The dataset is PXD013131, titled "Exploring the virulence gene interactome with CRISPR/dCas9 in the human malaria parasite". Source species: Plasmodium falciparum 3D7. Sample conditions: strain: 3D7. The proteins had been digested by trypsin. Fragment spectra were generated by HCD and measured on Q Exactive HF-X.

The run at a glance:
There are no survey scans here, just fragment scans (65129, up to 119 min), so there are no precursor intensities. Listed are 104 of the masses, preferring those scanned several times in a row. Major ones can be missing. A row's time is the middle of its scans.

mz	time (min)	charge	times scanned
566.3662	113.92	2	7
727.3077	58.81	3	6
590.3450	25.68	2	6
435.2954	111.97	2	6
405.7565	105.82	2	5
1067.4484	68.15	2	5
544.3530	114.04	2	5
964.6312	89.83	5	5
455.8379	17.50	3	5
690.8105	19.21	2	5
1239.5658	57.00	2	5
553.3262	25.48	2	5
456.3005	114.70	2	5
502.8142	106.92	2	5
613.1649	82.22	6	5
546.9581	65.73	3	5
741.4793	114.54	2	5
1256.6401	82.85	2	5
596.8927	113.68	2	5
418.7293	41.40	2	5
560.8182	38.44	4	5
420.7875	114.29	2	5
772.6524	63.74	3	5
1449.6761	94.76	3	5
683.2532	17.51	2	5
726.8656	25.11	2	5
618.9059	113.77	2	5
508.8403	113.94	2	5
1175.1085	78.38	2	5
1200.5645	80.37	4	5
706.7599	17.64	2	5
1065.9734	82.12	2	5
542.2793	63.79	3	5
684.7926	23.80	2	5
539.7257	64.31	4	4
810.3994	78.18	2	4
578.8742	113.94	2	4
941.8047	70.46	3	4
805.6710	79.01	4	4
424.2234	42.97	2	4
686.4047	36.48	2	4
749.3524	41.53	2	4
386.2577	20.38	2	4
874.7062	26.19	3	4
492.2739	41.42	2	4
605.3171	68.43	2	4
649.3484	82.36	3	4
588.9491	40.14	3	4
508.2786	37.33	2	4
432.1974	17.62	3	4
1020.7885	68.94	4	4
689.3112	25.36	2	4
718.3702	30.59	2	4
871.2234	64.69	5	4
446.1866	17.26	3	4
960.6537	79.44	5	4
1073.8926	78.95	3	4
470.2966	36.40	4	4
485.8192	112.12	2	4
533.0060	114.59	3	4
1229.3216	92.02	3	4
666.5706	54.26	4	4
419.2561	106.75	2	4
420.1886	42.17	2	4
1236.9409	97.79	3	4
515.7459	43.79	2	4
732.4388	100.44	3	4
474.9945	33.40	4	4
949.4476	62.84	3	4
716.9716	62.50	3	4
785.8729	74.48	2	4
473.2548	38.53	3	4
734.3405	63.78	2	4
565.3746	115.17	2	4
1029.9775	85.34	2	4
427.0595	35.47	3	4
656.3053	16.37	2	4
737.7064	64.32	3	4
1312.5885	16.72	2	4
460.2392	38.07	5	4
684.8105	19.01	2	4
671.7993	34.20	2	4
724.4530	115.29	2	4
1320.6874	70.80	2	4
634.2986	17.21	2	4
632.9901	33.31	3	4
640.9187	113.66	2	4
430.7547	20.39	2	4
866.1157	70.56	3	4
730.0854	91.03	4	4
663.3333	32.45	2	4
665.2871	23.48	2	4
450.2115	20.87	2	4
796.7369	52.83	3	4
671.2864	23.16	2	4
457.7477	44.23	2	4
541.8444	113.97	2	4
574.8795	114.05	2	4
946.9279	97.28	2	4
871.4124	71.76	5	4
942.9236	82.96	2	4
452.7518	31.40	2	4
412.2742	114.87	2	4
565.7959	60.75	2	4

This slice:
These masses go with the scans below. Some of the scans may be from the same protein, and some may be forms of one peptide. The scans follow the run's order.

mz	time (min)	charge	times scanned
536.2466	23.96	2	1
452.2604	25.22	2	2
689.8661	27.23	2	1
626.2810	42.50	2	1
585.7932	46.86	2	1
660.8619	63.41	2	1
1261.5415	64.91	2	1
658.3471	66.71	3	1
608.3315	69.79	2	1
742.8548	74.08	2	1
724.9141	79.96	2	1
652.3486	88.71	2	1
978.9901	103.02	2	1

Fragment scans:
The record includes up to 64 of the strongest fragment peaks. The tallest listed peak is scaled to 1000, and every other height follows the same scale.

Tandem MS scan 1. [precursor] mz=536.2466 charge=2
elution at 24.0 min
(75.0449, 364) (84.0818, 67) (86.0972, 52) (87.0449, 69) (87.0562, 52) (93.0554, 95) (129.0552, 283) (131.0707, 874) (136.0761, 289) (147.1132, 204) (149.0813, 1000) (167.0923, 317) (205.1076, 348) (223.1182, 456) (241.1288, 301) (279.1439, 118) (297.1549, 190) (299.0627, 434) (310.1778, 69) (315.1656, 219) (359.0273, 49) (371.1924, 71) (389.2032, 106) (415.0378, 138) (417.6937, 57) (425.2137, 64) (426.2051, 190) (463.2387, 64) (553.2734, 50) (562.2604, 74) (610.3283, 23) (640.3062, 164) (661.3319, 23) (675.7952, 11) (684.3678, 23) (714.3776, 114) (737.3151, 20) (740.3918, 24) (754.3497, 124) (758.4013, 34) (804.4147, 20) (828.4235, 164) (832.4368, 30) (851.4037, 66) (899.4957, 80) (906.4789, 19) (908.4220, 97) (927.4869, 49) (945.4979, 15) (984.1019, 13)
Candidate peptides:
1) YGPNSQYSR (confidence 0.90)
Source protein: Ras-related protein Rab-2 (PF3D7_1231100, Q8I5A9)
Fragment assignments:
(75.0449, 364)(unassigned) (84.0818, 67)(unassigned) (86.0972, 52)(unassigned) (87.0449, 69)(unassigned) (87.0562, 52)(imm N) (93.0554, 95)(unassigned) (129.0552, 283)(unassigned) (131.0707, 874)(unassigned) (136.0761, 289)(imm Y) (147.1132, 204)(unassigned) (149.0813, 1000)(unassigned) (167.0923, 317)(unassigned) (205.1076, 348)(unassigned) (223.1182, 456)(unassigned) (241.1288, 301)(unassigned) (279.1439, 118)(unassigned) (297.1549, 190)(unassigned) (299.0627, 434)(unassigned) (310.1778, 69)(unassigned) (315.1656, 219)(unassigned) (359.0273, 49)(unassigned) (371.1924, 71)(unassigned) (389.2032, 106)(unassigned) (415.0378, 138)(unassigned) (417.6937, 57)(y7-NH3 2+) (425.2137, 64)(y3) (426.2051, 190)(y7 2+) (463.2387, 64)(unassigned) (553.2734, 50)(y4) (562.2604, 74)(unassigned) (610.3283, 23)(unassigned) (640.3062, 164)(y5) (661.3319, 23)(unassigned) (675.7952, 11)(unassigned) (684.3678, 23)(unassigned) (714.3776, 114)(unassigned) (737.3151, 20)(unassigned) (740.3918, 24)(unassigned) (754.3497, 124)(y6) (758.4013, 34)(unassigned) (804.4147, 20)(unassigned) (828.4235, 164)(unassigned) (832.4368, 30)(unassigned) (851.4037, 66)(y7) (899.4957, 80)(unassigned) (906.4789, 19)(unassigned) (908.4220, 97)(y8) (927.4869, 49)(unassigned) (945.4979, 15)(unassigned) (984.1019, 13)(unassigned)

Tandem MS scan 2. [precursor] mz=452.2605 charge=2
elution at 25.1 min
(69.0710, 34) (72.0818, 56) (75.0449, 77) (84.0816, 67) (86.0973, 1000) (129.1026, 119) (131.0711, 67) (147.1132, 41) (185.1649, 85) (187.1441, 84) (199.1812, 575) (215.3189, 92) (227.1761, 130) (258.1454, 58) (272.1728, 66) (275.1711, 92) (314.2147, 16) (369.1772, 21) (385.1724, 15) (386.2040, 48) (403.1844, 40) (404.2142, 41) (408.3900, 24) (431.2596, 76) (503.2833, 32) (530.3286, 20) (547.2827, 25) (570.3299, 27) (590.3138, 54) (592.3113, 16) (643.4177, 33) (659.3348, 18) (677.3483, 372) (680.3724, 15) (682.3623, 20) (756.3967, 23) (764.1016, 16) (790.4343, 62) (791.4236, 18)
Candidate peptides:
1) IISSVEQK (confidence 0.99)
Source protein: 14-3-3 protein I (14-3-3I, C0H4V6)
Fragment assignments:
(69.0710, 34)(unassigned) (72.0818, 56)(imm V) (75.0449, 77)(unassigned) (84.0816, 67)(imm K-NH3) (86.0973, 1000)(imm L/I) (129.1026, 119)(y1-H2O) (131.0711, 67)(unassigned) (147.1132, 41)(y1) (185.1649, 85)(unassigned) (187.1441, 84)(unassigned) (199.1812, 575)(a2) (215.3189, 92)(unassigned) (227.1761, 130)(b2) (258.1454, 58)(y2-NH3) (272.1728, 66)(unassigned) (275.1711, 92)(y2) (314.2147, 16)(unassigned) (369.1772, 21)(unassigned) (385.1724, 15)(unassigned) (386.2040, 48)(y3-H2O) (403.1844, 40)(int. SSVE) (404.2142, 41)(y3) (408.3900, 24)(unassigned) (431.2596, 76)(unassigned) (503.2833, 32)(y4) (530.3286, 20)(unassigned) (547.2827, 25)(unassigned) (570.3299, 27)(unassigned) (590.3138, 54)(y5) (592.3113, 16)(unassigned) (643.4177, 33)(unassigned) (659.3348, 18)(y6-H2O) (677.3483, 372)(y6) (680.3724, 15)(unassigned) (682.3623, 20)(unassigned) (756.3967, 23)(unassigned) (764.1016, 16)(unassigned) (790.4343, 62)(y7) (791.4236, 18)(unassigned)

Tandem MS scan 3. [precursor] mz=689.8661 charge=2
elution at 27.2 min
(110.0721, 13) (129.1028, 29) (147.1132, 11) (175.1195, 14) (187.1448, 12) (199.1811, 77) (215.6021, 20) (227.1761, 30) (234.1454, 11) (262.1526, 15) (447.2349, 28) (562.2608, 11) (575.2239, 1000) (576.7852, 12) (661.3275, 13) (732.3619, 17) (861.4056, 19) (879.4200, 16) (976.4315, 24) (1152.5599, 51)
Against scan 2, this peptide measures about 475.21 Da heavier. Shared peaks include that scan's b2 and y1. Shifted by that mass: that scan's y3 to 879.4200 (y7 here), y6 to 1152.5599 (y10 here).
Candidate peptides:
1) IISSVEQKEMSK (confidence 0.90)
Source protein: 14-3-3 protein I (14-3-3I, C0H4V6)
Fragment assignments:
(110.0721, 13)(unassigned) (129.1028, 29)(y1-H2O) (147.1132, 11)(y1) (175.1195, 14)(unassigned) (187.1448, 12)(unassigned) (199.1811, 77)(a2) (215.6021, 20)(unassigned) (227.1761, 30)(b2) (234.1454, 11)(y2) (262.1526, 15)(unassigned) (447.2349, 28)(unassigned) (562.2608, 11)(unassigned) (575.2239, 1000)(unassigned) (576.7852, 12)(y10 2+) (661.3275, 13)(unassigned) (732.3619, 17)(unassigned) (861.4056, 19)(unassigned) (879.4200, 16)(y7) (976.4315, 24)(unassigned) (1152.5599, 51)(y10)

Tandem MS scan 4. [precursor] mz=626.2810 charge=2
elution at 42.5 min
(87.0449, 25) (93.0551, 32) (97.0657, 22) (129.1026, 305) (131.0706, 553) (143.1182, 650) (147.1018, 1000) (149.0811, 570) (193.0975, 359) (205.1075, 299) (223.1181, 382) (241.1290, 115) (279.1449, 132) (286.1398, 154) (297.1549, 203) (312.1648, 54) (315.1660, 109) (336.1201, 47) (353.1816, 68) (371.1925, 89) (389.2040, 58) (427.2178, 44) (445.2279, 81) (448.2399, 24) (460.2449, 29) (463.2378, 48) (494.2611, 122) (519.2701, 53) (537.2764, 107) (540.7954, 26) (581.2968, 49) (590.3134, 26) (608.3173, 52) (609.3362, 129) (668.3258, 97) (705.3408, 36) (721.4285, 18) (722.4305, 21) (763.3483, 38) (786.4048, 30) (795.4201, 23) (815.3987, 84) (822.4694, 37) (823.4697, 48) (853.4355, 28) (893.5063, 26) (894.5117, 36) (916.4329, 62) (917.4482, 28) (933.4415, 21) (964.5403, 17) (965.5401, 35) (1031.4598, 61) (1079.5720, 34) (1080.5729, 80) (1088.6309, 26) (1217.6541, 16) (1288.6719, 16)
Candidate peptides:
1) GYDTFSSPSYK (confidence 0.90)
Source protein: Subtilisin-like protease 1 (SUB1, Q8I0V0)
Fragment assignments:
(87.0449, 25)(unassigned) (93.0551, 32)(unassigned) (97.0657, 22)(unassigned) (129.1026, 305)(y1-H2O) (131.0706, 553)(unassigned) (143.1182, 650)(unassigned) (147.1018, 1000)(unassigned) (149.0811, 570)(unassigned) (193.0975, 359)(a2) (205.1075, 299)(unassigned) (223.1181, 382)(unassigned) (241.1290, 115)(unassigned) (279.1449, 132)(unassigned) (286.1398, 154)(unassigned) (297.1549, 203)(unassigned) (312.1648, 54)(unassigned) (315.1660, 109)(unassigned) (336.1201, 47)(b3) (353.1816, 68)(unassigned) (371.1925, 89)(unassigned) (389.2040, 58)(unassigned) (427.2178, 44)(unassigned) (445.2279, 81)(unassigned) (448.2399, 24)(unassigned) (460.2449, 29)(unassigned) (463.2378, 48)(unassigned) (494.2611, 122)(y4) (519.2701, 53)(unassigned) (537.2764, 107)(unassigned) (540.7954, 26)(unassigned) (581.2968, 49)(y5) (590.3134, 26)(unassigned) (608.3173, 52)(unassigned) (609.3362, 129)(unassigned) (668.3258, 97)(y6) (705.3408, 36)(unassigned) (721.4285, 18)(unassigned) (722.4305, 21)(unassigned) (763.3483, 38)(unassigned) (786.4048, 30)(unassigned) (795.4201, 23)(unassigned) (815.3987, 84)(y7) (822.4694, 37)(unassigned) (823.4697, 48)(unassigned) (853.4355, 28)(unassigned) (893.5063, 26)(unassigned) (894.5117, 36)(unassigned) (916.4329, 62)(y8) (917.4482, 28)(unassigned) (933.4415, 21)(unassigned) (964.5403, 17)(unassigned) (965.5401, 35)(unassigned) (1031.4598, 61)(y9) (1079.5720, 34)(unassigned) (1080.5729, 80)(unassigned) (1088.6309, 26)(unassigned) (1217.6541, 16)(unassigned) (1288.6719, 16)(unassigned)

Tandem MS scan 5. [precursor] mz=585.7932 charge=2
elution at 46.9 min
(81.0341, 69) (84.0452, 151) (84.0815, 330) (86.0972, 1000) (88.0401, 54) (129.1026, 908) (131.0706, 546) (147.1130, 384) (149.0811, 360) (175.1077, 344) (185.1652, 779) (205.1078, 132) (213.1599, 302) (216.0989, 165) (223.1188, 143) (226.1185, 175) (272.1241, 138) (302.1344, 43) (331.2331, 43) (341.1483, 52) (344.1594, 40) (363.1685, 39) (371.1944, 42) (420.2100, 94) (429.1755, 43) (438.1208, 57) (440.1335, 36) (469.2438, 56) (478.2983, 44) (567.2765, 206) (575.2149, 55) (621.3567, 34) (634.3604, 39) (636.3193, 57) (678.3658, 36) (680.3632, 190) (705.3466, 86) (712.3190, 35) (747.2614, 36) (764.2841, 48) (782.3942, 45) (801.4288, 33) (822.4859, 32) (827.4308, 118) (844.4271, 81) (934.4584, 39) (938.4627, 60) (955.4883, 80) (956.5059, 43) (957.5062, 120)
Candidate peptides:
1) TNQFIFEGSK (confidence 0.99)
Source protein: THUMP domain-containing protein (PF3D7_1249100, Q8I4U3)
Fragment assignments:
(81.0341, 69)(unassigned) (84.0452, 151)(imm E-H2O) (84.0815, 330)(imm K-NH3) (86.0972, 1000)(imm L/I) (88.0401, 54)(unassigned) (129.1026, 908)(y1-H2O) (131.0706, 546)(unassigned) (147.1130, 384)(y1) (149.0811, 360)(unassigned) (175.1077, 344)(unassigned) (185.1652, 779)(unassigned) (205.1078, 132)(unassigned) (213.1599, 302)(unassigned) (216.0989, 165)(b2) (223.1188, 143)(unassigned) (226.1185, 175)(unassigned) (272.1241, 138)(unassigned) (302.1344, 43)(unassigned) (331.2331, 43)(unassigned) (341.1483, 52)(unassigned) (344.1594, 40)(b3) (363.1685, 39)(unassigned) (371.1944, 42)(unassigned) (420.2100, 94)(y4) (429.1755, 43)(unassigned) (438.1208, 57)(unassigned) (440.1335, 36)(unassigned) (469.2438, 56)(y8-H2O 2+) (478.2983, 44)(unassigned) (567.2765, 206)(y5) (575.2149, 55)(unassigned) (621.3567, 34)(unassigned) (634.3604, 39)(unassigned) (636.3193, 57)(unassigned) (678.3658, 36)(unassigned) (680.3632, 190)(y6) (705.3466, 86)(unassigned) (712.3190, 35)(unassigned) (747.2614, 36)(unassigned) (764.2841, 48)(unassigned) (782.3942, 45)(unassigned) (801.4288, 33)(unassigned) (822.4859, 32)(unassigned) (827.4308, 118)(y7) (844.4271, 81)(unassigned) (934.4584, 39)(unassigned) (938.4627, 60)(y8-NH3) (955.4883, 80)(y8) (956.5059, 43)(unassigned) (957.5062, 120)(unassigned)

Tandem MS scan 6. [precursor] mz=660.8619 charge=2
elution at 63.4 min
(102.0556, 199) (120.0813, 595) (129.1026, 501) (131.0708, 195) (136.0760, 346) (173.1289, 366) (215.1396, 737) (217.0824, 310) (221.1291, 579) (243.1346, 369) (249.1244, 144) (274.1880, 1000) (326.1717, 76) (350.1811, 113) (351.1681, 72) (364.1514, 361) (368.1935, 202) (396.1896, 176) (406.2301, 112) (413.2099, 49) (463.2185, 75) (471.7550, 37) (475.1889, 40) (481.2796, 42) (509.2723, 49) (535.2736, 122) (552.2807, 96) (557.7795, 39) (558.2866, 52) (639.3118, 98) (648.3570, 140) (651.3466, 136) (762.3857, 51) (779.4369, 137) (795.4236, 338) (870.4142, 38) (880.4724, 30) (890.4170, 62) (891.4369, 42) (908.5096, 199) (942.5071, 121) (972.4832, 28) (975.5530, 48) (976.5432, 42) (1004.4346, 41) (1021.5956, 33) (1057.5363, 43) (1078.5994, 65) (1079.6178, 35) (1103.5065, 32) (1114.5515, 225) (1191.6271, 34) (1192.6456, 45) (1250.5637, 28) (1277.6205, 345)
Candidate peptides:
1) QNGLIFLETSAK (confidence 0.99)
Source protein: Ras-related protein Rab-2 (PF3D7_1231100, Q8I5A9)
Fragment assignments:
(102.0556, 199)(imm E) (120.0813, 595)(imm F) (129.1026, 501)(y1-H2O) (131.0708, 195)(unassigned) (136.0760, 346)(unassigned) (173.1289, 366)(unassigned) (215.1396, 737)(unassigned) (217.0824, 310)(unassigned) (221.1291, 579)(unassigned) (243.1346, 369)(unassigned) (249.1244, 144)(unassigned) (274.1880, 1000)(unassigned) (326.1717, 76)(unassigned) (350.1811, 113)(unassigned) (351.1681, 72)(unassigned) (364.1514, 361)(unassigned) (368.1935, 202)(unassigned) (396.1896, 176)(b4-NH3) (406.2301, 112)(y4) (413.2099, 49)(b4) (463.2185, 75)(unassigned) (471.7550, 37)(unassigned) (475.1889, 40)(unassigned) (481.2796, 42)(unassigned) (509.2723, 49)(b5-NH3) (535.2736, 122)(y5) (552.2807, 96)(unassigned) (557.7795, 39)(unassigned) (558.2866, 52)(unassigned) (639.3118, 98)(unassigned) (648.3570, 140)(y6) (651.3466, 136)(unassigned) (762.3857, 51)(unassigned) (779.4369, 137)(unassigned) (795.4236, 338)(y7) (870.4142, 38)(unassigned) (880.4724, 30)(unassigned) (890.4170, 62)(unassigned) (891.4369, 42)(unassigned) (908.5096, 199)(y8) (942.5071, 121)(unassigned) (972.4832, 28)(unassigned) (975.5530, 48)(unassigned) (976.5432, 42)(unassigned) (1004.4346, 41)(unassigned) (1021.5956, 33)(y9) (1057.5363, 43)(unassigned) (1078.5994, 65)(unassigned) (1079.6178, 35)(unassigned) (1103.5065, 32)(unassigned) (1114.5515, 225)(unassigned) (1191.6271, 34)(unassigned) (1192.6456, 45)(y11) (1250.5637, 28)(unassigned) (1277.6205, 345)(unassigned)

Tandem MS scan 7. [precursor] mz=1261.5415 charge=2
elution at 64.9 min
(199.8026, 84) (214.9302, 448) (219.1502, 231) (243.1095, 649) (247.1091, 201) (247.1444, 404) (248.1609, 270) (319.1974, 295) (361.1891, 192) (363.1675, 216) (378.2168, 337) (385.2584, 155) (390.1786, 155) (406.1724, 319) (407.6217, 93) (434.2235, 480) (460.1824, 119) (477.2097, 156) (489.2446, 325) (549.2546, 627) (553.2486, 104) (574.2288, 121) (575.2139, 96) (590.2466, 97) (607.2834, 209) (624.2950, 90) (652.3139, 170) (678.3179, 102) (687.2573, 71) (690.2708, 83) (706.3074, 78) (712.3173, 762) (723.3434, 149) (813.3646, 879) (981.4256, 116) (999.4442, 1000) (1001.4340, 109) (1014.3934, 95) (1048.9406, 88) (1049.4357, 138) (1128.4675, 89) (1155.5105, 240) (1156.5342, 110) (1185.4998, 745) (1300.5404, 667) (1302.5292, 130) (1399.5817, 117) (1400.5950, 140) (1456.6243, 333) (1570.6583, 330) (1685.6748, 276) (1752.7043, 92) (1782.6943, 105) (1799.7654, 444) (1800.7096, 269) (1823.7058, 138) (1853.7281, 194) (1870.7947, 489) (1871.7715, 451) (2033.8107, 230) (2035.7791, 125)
Candidate peptides:
1) VFNQYANDNGVDGEWTYDDATK (confidence 0.75)
2) other (confidence 0.25)
Fragment assignments:
(199.8026, 84)(unassigned) (214.9302, 448)(unassigned) (219.1502, 231)(a2) (243.1095, 649)(int. NQ) (247.1091, 201)(unassigned) (247.1444, 404)(b2) (248.1609, 270)(y2) (319.1974, 295)(y3) (361.1891, 192)(b3) (363.1675, 216)(int. QYA) (378.2168, 337)(unassigned) (385.2584, 155)(unassigned) (390.1786, 155)(int. FNQ) (406.1724, 319)(int. NQY) (407.6217, 93)(unassigned) (434.2235, 480)(y4) (460.1824, 119)(unassigned) (477.2097, 156)(int. NQYA) (489.2446, 325)(b4) (549.2546, 627)(y5) (553.2486, 104)(unassigned) (574.2288, 121)(unassigned) (575.2139, 96)(unassigned) (590.2466, 97)(unassigned) (607.2834, 209)(unassigned) (624.2950, 90)(unassigned) (652.3139, 170)(b5) (678.3179, 102)(unassigned) (687.2573, 71)(unassigned) (690.2708, 83)(unassigned) (706.3074, 78)(b6-NH3) (712.3173, 762)(y6) (723.3434, 149)(b6) (813.3646, 879)(y7) (981.4256, 116)(y8-H2O) (999.4442, 1000)(y8) (1001.4340, 109)(unassigned) (1014.3934, 95)(unassigned) (1048.9406, 88)(unassigned) (1049.4357, 138)(b9-NH3) (1128.4675, 89)(y9) (1155.5105, 240)(unassigned) (1156.5342, 110)(unassigned) (1185.4998, 745)(y10) (1300.5404, 667)(y11) (1302.5292, 130)(unassigned) (1399.5817, 117)(y12) (1400.5950, 140)(y12 iso1) (1456.6243, 333)(y13) (1570.6583, 330)(y14) (1685.6748, 276)(y15) (1752.7043, 92)(unassigned) (1782.6943, 105)(y16-NH3) (1799.7654, 444)(y16) (1800.7096, 269)(unassigned) (1823.7058, 138)(unassigned) (1853.7281, 194)(y17-NH3) (1870.7947, 489)(y17) (1871.7715, 451)(unassigned) (2033.8107, 230)(y18) (2035.7791, 125)(unassigned)

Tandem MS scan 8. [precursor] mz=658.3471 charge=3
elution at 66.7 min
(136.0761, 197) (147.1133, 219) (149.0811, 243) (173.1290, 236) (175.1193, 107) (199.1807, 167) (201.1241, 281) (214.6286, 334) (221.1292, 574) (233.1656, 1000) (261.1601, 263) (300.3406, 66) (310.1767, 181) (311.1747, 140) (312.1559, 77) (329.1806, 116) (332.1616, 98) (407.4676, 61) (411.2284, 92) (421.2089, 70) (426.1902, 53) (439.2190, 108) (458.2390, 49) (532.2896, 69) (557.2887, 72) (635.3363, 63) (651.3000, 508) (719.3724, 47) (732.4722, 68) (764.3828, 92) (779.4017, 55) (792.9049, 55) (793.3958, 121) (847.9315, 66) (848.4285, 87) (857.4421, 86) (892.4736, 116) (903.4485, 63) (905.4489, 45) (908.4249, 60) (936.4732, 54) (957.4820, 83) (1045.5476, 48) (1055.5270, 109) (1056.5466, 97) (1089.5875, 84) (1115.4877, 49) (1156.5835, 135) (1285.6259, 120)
Candidate peptides:
1) FIQSIVETYKIPDEYK (confidence 0.99)
Source protein: Plasmodium RESA N-terminal domain-containing protein (PF3D7_0936800, Q8I2F2)
Fragment assignments:
(136.0761, 197)(imm Y) (147.1133, 219)(y1) (149.0811, 243)(unassigned) (173.1290, 236)(int. SI-CO) (175.1193, 107)(unassigned) (199.1807, 167)(unassigned) (201.1241, 281)(int. SI) (214.6286, 334)(unassigned) (221.1292, 574)(unassigned) (233.1656, 1000)(a2) (261.1601, 263)(b2) (300.3406, 66)(unassigned) (310.1767, 181)(y2) (311.1747, 140)(unassigned) (312.1559, 77)(unassigned) (329.1806, 116)(int. IQS) (332.1616, 98)(unassigned) (407.4676, 61)(unassigned) (411.2284, 92)(unassigned) (421.2089, 70)(y3-H2O) (426.1902, 53)(unassigned) (439.2190, 108)(y3) (458.2390, 49)(b4-H2O) (532.2896, 69)(unassigned) (557.2887, 72)(unassigned) (635.3363, 63)(unassigned) (651.3000, 508)(y5) (719.3724, 47)(unassigned) (732.4722, 68)(unassigned) (764.3828, 92)(y6) (779.4017, 55)(unassigned) (792.9049, 55)(y13 2+) (793.3958, 121)(unassigned) (847.9315, 66)(y14-H2O 2+) (848.4285, 87)(y14-NH3 2+) (857.4421, 86)(unassigned) (892.4736, 116)(y7) (903.4485, 63)(unassigned) (905.4489, 45)(b15-NH3 2+) (908.4249, 60)(unassigned) (936.4732, 54)(unassigned) (957.4820, 83)(unassigned) (1045.5476, 48)(unassigned) (1055.5270, 109)(y8) (1056.5466, 97)(unassigned) (1089.5875, 84)(unassigned) (1115.4877, 49)(unassigned) (1156.5835, 135)(y9) (1285.6259, 120)(y10)

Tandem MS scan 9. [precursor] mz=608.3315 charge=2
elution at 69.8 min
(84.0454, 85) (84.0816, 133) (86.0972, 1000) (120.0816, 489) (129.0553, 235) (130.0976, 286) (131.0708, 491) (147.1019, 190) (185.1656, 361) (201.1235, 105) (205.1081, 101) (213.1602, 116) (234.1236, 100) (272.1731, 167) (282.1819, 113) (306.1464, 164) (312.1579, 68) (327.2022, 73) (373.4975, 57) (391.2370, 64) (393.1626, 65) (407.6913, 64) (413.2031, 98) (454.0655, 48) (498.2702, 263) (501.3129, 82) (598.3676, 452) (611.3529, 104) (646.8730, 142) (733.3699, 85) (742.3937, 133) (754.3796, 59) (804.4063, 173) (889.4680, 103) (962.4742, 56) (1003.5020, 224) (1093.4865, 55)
Candidate peptides:
1) LVNFMLPEPR (confidence 0.99)
Source protein: AATF leucine zipper-containing domain-containing protein (PF3D7_1202700, Q8I618)
Fragment assignments:
(84.0454, 85)(imm E-H2O) (84.0816, 133)(unassigned) (86.0972, 1000)(imm L/I) (120.0816, 489)(imm F) (129.0553, 235)(unassigned) (130.0976, 286)(unassigned) (131.0708, 491)(unassigned) (147.1019, 190)(unassigned) (185.1656, 361)(a2) (201.1235, 105)(unassigned) (205.1081, 101)(unassigned) (213.1602, 116)(b2) (234.1236, 100)(unassigned) (272.1731, 167)(y2) (282.1819, 113)(unassigned) (306.1464, 164)(unassigned) (312.1579, 68)(unassigned) (327.2022, 73)(b3) (373.4975, 57)(unassigned) (391.2370, 64)(unassigned) (393.1626, 65)(int. NFM) (407.6913, 64)(unassigned) (413.2031, 98)(unassigned) (454.0655, 48)(unassigned) (498.2702, 263)(y4) (501.3129, 82)(unassigned) (598.3676, 452)(unassigned) (611.3529, 104)(y5) (646.8730, 142)(unassigned) (733.3699, 85)(unassigned) (742.3937, 133)(y6) (754.3796, 59)(unassigned) (804.4063, 173)(unassigned) (889.4680, 103)(y7) (962.4742, 56)(unassigned) (1003.5020, 224)(y8) (1093.4865, 55)(unassigned)

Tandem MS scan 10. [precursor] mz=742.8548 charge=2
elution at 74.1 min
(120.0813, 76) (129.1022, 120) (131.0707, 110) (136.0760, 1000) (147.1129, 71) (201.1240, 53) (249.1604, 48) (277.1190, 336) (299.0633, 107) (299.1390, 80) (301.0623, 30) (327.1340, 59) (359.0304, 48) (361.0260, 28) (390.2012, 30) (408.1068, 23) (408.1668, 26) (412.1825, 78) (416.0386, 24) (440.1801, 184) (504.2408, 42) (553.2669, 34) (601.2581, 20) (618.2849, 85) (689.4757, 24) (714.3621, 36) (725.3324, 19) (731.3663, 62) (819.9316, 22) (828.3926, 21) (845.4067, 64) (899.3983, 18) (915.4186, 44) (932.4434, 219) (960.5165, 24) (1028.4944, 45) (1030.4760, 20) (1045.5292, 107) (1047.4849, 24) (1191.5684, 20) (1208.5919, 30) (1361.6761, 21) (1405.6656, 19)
Candidate peptides:
1) [+42.0106]-AYYLSNLNNNEK (confidence 0.99)
Source protein: Ras-related protein Rab-5C (PF3D7_0106800, Q8I274)
Fragment assignments:
(120.0813, 76)(unassigned) (129.1022, 120)(y1-H2O) (131.0707, 110)(unassigned) (136.0760, 1000)(imm Y) (147.1129, 71)(y1) (201.1240, 53)(int. LS) (249.1604, 48)(unassigned) (277.1190, 336)(b2) (299.0633, 107)(unassigned) (299.1390, 80)(int. YY-CO) (301.0623, 30)(unassigned) (327.1340, 59)(int. YY) (359.0304, 48)(unassigned) (361.0260, 28)(unassigned) (390.2012, 30)(y3) (408.1068, 23)(unassigned) (408.1668, 26)(unassigned) (412.1825, 78)(a3) (416.0386, 24)(unassigned) (440.1801, 184)(b3) (504.2408, 42)(y4) (553.2669, 34)(b4) (601.2581, 20)(y5-NH3) (618.2849, 85)(y5) (689.4757, 24)(unassigned) (714.3621, 36)(unassigned) (725.3324, 19)(unassigned) (731.3663, 62)(y6) (819.9316, 22)(unassigned) (828.3926, 21)(y7-NH3) (845.4067, 64)(y7) (899.3983, 18)(unassigned) (915.4186, 44)(y8-NH3) (932.4434, 219)(y8) (960.5165, 24)(unassigned) (1028.4944, 45)(y9-NH3) (1030.4760, 20)(unassigned) (1045.5292, 107)(y9) (1047.4849, 24)(unassigned) (1191.5684, 20)(y10-NH3) (1208.5919, 30)(y10) (1361.6761, 21)(unassigned) (1405.6656, 19)(unassigned)

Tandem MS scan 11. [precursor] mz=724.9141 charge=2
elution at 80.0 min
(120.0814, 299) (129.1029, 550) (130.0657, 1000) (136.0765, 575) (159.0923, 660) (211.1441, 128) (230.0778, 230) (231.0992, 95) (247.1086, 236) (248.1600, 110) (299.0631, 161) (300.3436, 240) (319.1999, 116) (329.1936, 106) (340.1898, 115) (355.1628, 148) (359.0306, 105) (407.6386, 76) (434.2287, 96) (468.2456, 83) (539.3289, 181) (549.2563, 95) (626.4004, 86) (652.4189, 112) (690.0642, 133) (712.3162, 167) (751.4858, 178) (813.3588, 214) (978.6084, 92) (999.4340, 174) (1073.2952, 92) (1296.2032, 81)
Candidate peptides:
1) DNIQNIVLPIPGR (confidence 0.90)
Source protein: Large subunit GTPase 1, putative (PF3D7_1431300, Q8ILF2)
Fragment assignments:
(120.0814, 299)(unassigned) (129.1029, 550)(unassigned) (130.0657, 1000)(unassigned) (136.0765, 575)(unassigned) (159.0923, 660)(unassigned) (211.1441, 128)(unassigned) (230.0778, 230)(b2) (231.0992, 95)(unassigned) (247.1086, 236)(unassigned) (248.1600, 110)(unassigned) (299.0631, 161)(unassigned) (300.3436, 240)(unassigned) (319.1999, 116)(unassigned) (329.1936, 106)(y3) (340.1898, 115)(unassigned) (355.1628, 148)(unassigned) (359.0306, 105)(unassigned) (407.6386, 76)(unassigned) (434.2287, 96)(unassigned) (468.2456, 83)(unassigned) (539.3289, 181)(y5) (549.2563, 95)(unassigned) (626.4004, 86)(unassigned) (652.4189, 112)(y6) (690.0642, 133)(unassigned) (712.3162, 167)(unassigned) (751.4858, 178)(y7) (813.3588, 214)(unassigned) (978.6084, 92)(y9) (999.4340, 174)(unassigned) (1073.2952, 92)(unassigned) (1296.2032, 81)(unassigned)

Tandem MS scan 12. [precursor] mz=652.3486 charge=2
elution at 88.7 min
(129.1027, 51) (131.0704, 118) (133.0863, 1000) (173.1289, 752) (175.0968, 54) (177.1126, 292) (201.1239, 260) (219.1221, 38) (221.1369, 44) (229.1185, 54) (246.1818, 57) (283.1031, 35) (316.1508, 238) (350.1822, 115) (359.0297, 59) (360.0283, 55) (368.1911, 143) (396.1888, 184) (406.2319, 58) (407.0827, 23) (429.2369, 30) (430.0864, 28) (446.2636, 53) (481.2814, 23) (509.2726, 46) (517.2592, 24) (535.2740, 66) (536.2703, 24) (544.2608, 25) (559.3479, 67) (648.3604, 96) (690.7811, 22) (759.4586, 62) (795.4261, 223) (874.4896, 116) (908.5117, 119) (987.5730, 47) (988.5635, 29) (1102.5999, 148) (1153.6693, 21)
Against scan 6, this peptide measures about 17.03 Da lighter. Shared peaks include scan 6's y4, y5, y6, y7 and y8. Moved by the same mass: scan 6's b4 to 396.1888.
Candidate peptides:
1) [-17.0265]-QNGLIFLETSAK (confidence 0.99)
Source protein: Ras-related protein Rab-2 (PF3D7_1231100, Q8I5A9)
Fragment assignments:
(129.1027, 51)(y1-H2O) (131.0704, 118)(unassigned) (133.0863, 1000)(unassigned) (173.1289, 752)(unassigned) (175.0968, 54)(unassigned) (177.1126, 292)(unassigned) (201.1239, 260)(y2-NH3) (219.1221, 38)(unassigned) (221.1369, 44)(unassigned) (229.1185, 54)(unassigned) (246.1818, 57)(unassigned) (283.1031, 35)(b3) (316.1508, 238)(unassigned) (350.1822, 115)(unassigned) (359.0297, 59)(unassigned) (360.0283, 55)(unassigned) (368.1911, 143)(a4) (396.1888, 184)(b4) (406.2319, 58)(y4) (407.0827, 23)(unassigned) (429.2369, 30)(unassigned) (430.0864, 28)(unassigned) (446.2636, 53)(unassigned) (481.2814, 23)(a5) (509.2726, 46)(b5) (517.2592, 24)(y5-H2O) (535.2740, 66)(y5) (536.2703, 24)(unassigned) (544.2608, 25)(unassigned) (559.3479, 67)(unassigned) (648.3604, 96)(y6) (690.7811, 22)(unassigned) (759.4586, 62)(unassigned) (795.4261, 223)(y7) (874.4896, 116)(unassigned) (908.5117, 119)(y8) (987.5730, 47)(unassigned) (988.5635, 29)(unassigned) (1102.5999, 148)(unassigned) (1153.6693, 21)(unassigned)
Probably co-isolated: SLDLDSIIAEVK (2+, m/z 651.86): y2 246.1818, b3 316.1508, b4 429.2369, y4 446.2636, b5 544.2608, y5 559.3479, y7 759.4586, y8 874.4896, y9 987.5730, y10 1102.5999

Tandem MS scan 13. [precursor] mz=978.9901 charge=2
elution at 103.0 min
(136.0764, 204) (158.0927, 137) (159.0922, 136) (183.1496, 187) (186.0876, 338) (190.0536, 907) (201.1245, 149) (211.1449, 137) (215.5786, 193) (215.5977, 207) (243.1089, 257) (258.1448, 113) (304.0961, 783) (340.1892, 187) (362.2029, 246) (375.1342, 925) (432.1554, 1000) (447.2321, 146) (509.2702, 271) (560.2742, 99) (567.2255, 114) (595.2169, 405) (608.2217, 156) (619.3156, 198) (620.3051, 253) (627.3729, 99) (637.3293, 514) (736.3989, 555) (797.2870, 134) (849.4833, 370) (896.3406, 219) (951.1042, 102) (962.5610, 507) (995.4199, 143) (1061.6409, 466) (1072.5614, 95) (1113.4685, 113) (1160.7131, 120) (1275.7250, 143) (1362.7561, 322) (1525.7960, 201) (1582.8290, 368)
Candidate peptides:
1) [+42.0106]-M[+15.9949]NAGYSDVVLLVQFSQK (confidence 0.99)
Source protein: Enhancer of rudimentary homolog (PF3D7_1037700, Q8IJ30)
Fragment assignments:
(136.0764, 204)(imm Y) (158.0927, 137)(int. NA-CO) (159.0922, 136)(unassigned) (183.1496, 187)(unassigned) (186.0876, 338)(int. NA) (190.0536, 907)(b1) (201.1245, 149)(unassigned) (211.1449, 137)(unassigned) (215.5786, 193)(unassigned) (215.5977, 207)(unassigned) (243.1089, 257)(int. NAG) (258.1448, 113)(y2-NH3) (304.0961, 783)(b2) (340.1892, 187)(unassigned) (362.2029, 246)(y3) (375.1342, 925)(b3) (432.1554, 1000)(b4) (447.2321, 146)(unassigned) (509.2702, 271)(y4) (560.2742, 99)(unassigned) (567.2255, 114)(a5) (595.2169, 405)(b5) (608.2217, 156)(unassigned) (619.3156, 198)(y5-H2O) (620.3051, 253)(y5-NH3) (627.3729, 99)(unassigned) (637.3293, 514)(y5) (736.3989, 555)(y6) (797.2870, 134)(b7) (849.4833, 370)(y7) (896.3406, 219)(b8) (951.1042, 102)(unassigned) (962.5610, 507)(y8) (995.4199, 143)(b9) (1061.6409, 466)(y9) (1072.5614, 95)(unassigned) (1113.4685, 113)(unassigned) (1160.7131, 120)(y10) (1275.7250, 143)(y11) (1362.7561, 322)(y12) (1525.7960, 201)(y13) (1582.8290, 368)(y14)

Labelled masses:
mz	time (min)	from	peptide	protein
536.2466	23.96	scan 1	YGPNSQYSR	Ras-related protein Rab-2 (Q8I5A9)
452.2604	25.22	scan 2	IISSVEQK	14-3-3I
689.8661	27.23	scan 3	IISSVEQKEMSK	14-3-3I
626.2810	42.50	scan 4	GYDTFSSPSYK	SUB1
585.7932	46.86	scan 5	TNQFIFEGSK	THUMP domain-containing protein (Q8I4U3)
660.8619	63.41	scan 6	QNGLIFLETSAK	Ras-related protein Rab-2 (Q8I5A9)
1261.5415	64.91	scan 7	VFNQYANDNGVDGEWTYDDATK (uncertain)	-
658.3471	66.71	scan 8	FIQSIVETYKIPDEYK	Plasmodium RESA N-terminal domain-containing protein (Q8I2F2)
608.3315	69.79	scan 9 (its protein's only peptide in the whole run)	LVNFMLPEPR	AATF leucine zipper-containing domain-containing protein (Q8I618) (rests on one peptide)
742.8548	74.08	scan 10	[+42.0106]-AYYLSNLNNNEK	Ras-related protein Rab-5C (Q8I274)
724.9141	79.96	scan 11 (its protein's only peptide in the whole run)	DNIQNIVLPIPGR	Large subunit GTPase 1, putative (Q8ILF2) (rests on one peptide)
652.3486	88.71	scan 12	[-17.0265]-QNGLIFLETSAK	Ras-related protein Rab-2 (Q8I5A9)
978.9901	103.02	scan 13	[+42.0106]-M[+15.9949]NAGYSDVVLLVQFSQK	Enhancer of rudimentary homolog (Q8IJ30)

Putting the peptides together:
- Scans 1, 6 and 12: 2 peptides of Ras-related protein Rab-2 (PF3D7_1231100, Q8I5A9). These scans cover residues 140-151 and 187-195 of its 213 residues.
- Scans 2 and 3: 2 peptides of 14-3-3 protein I (14-3-3I, C0H4V6). These scans cover residues 74-85 of its 262 residues.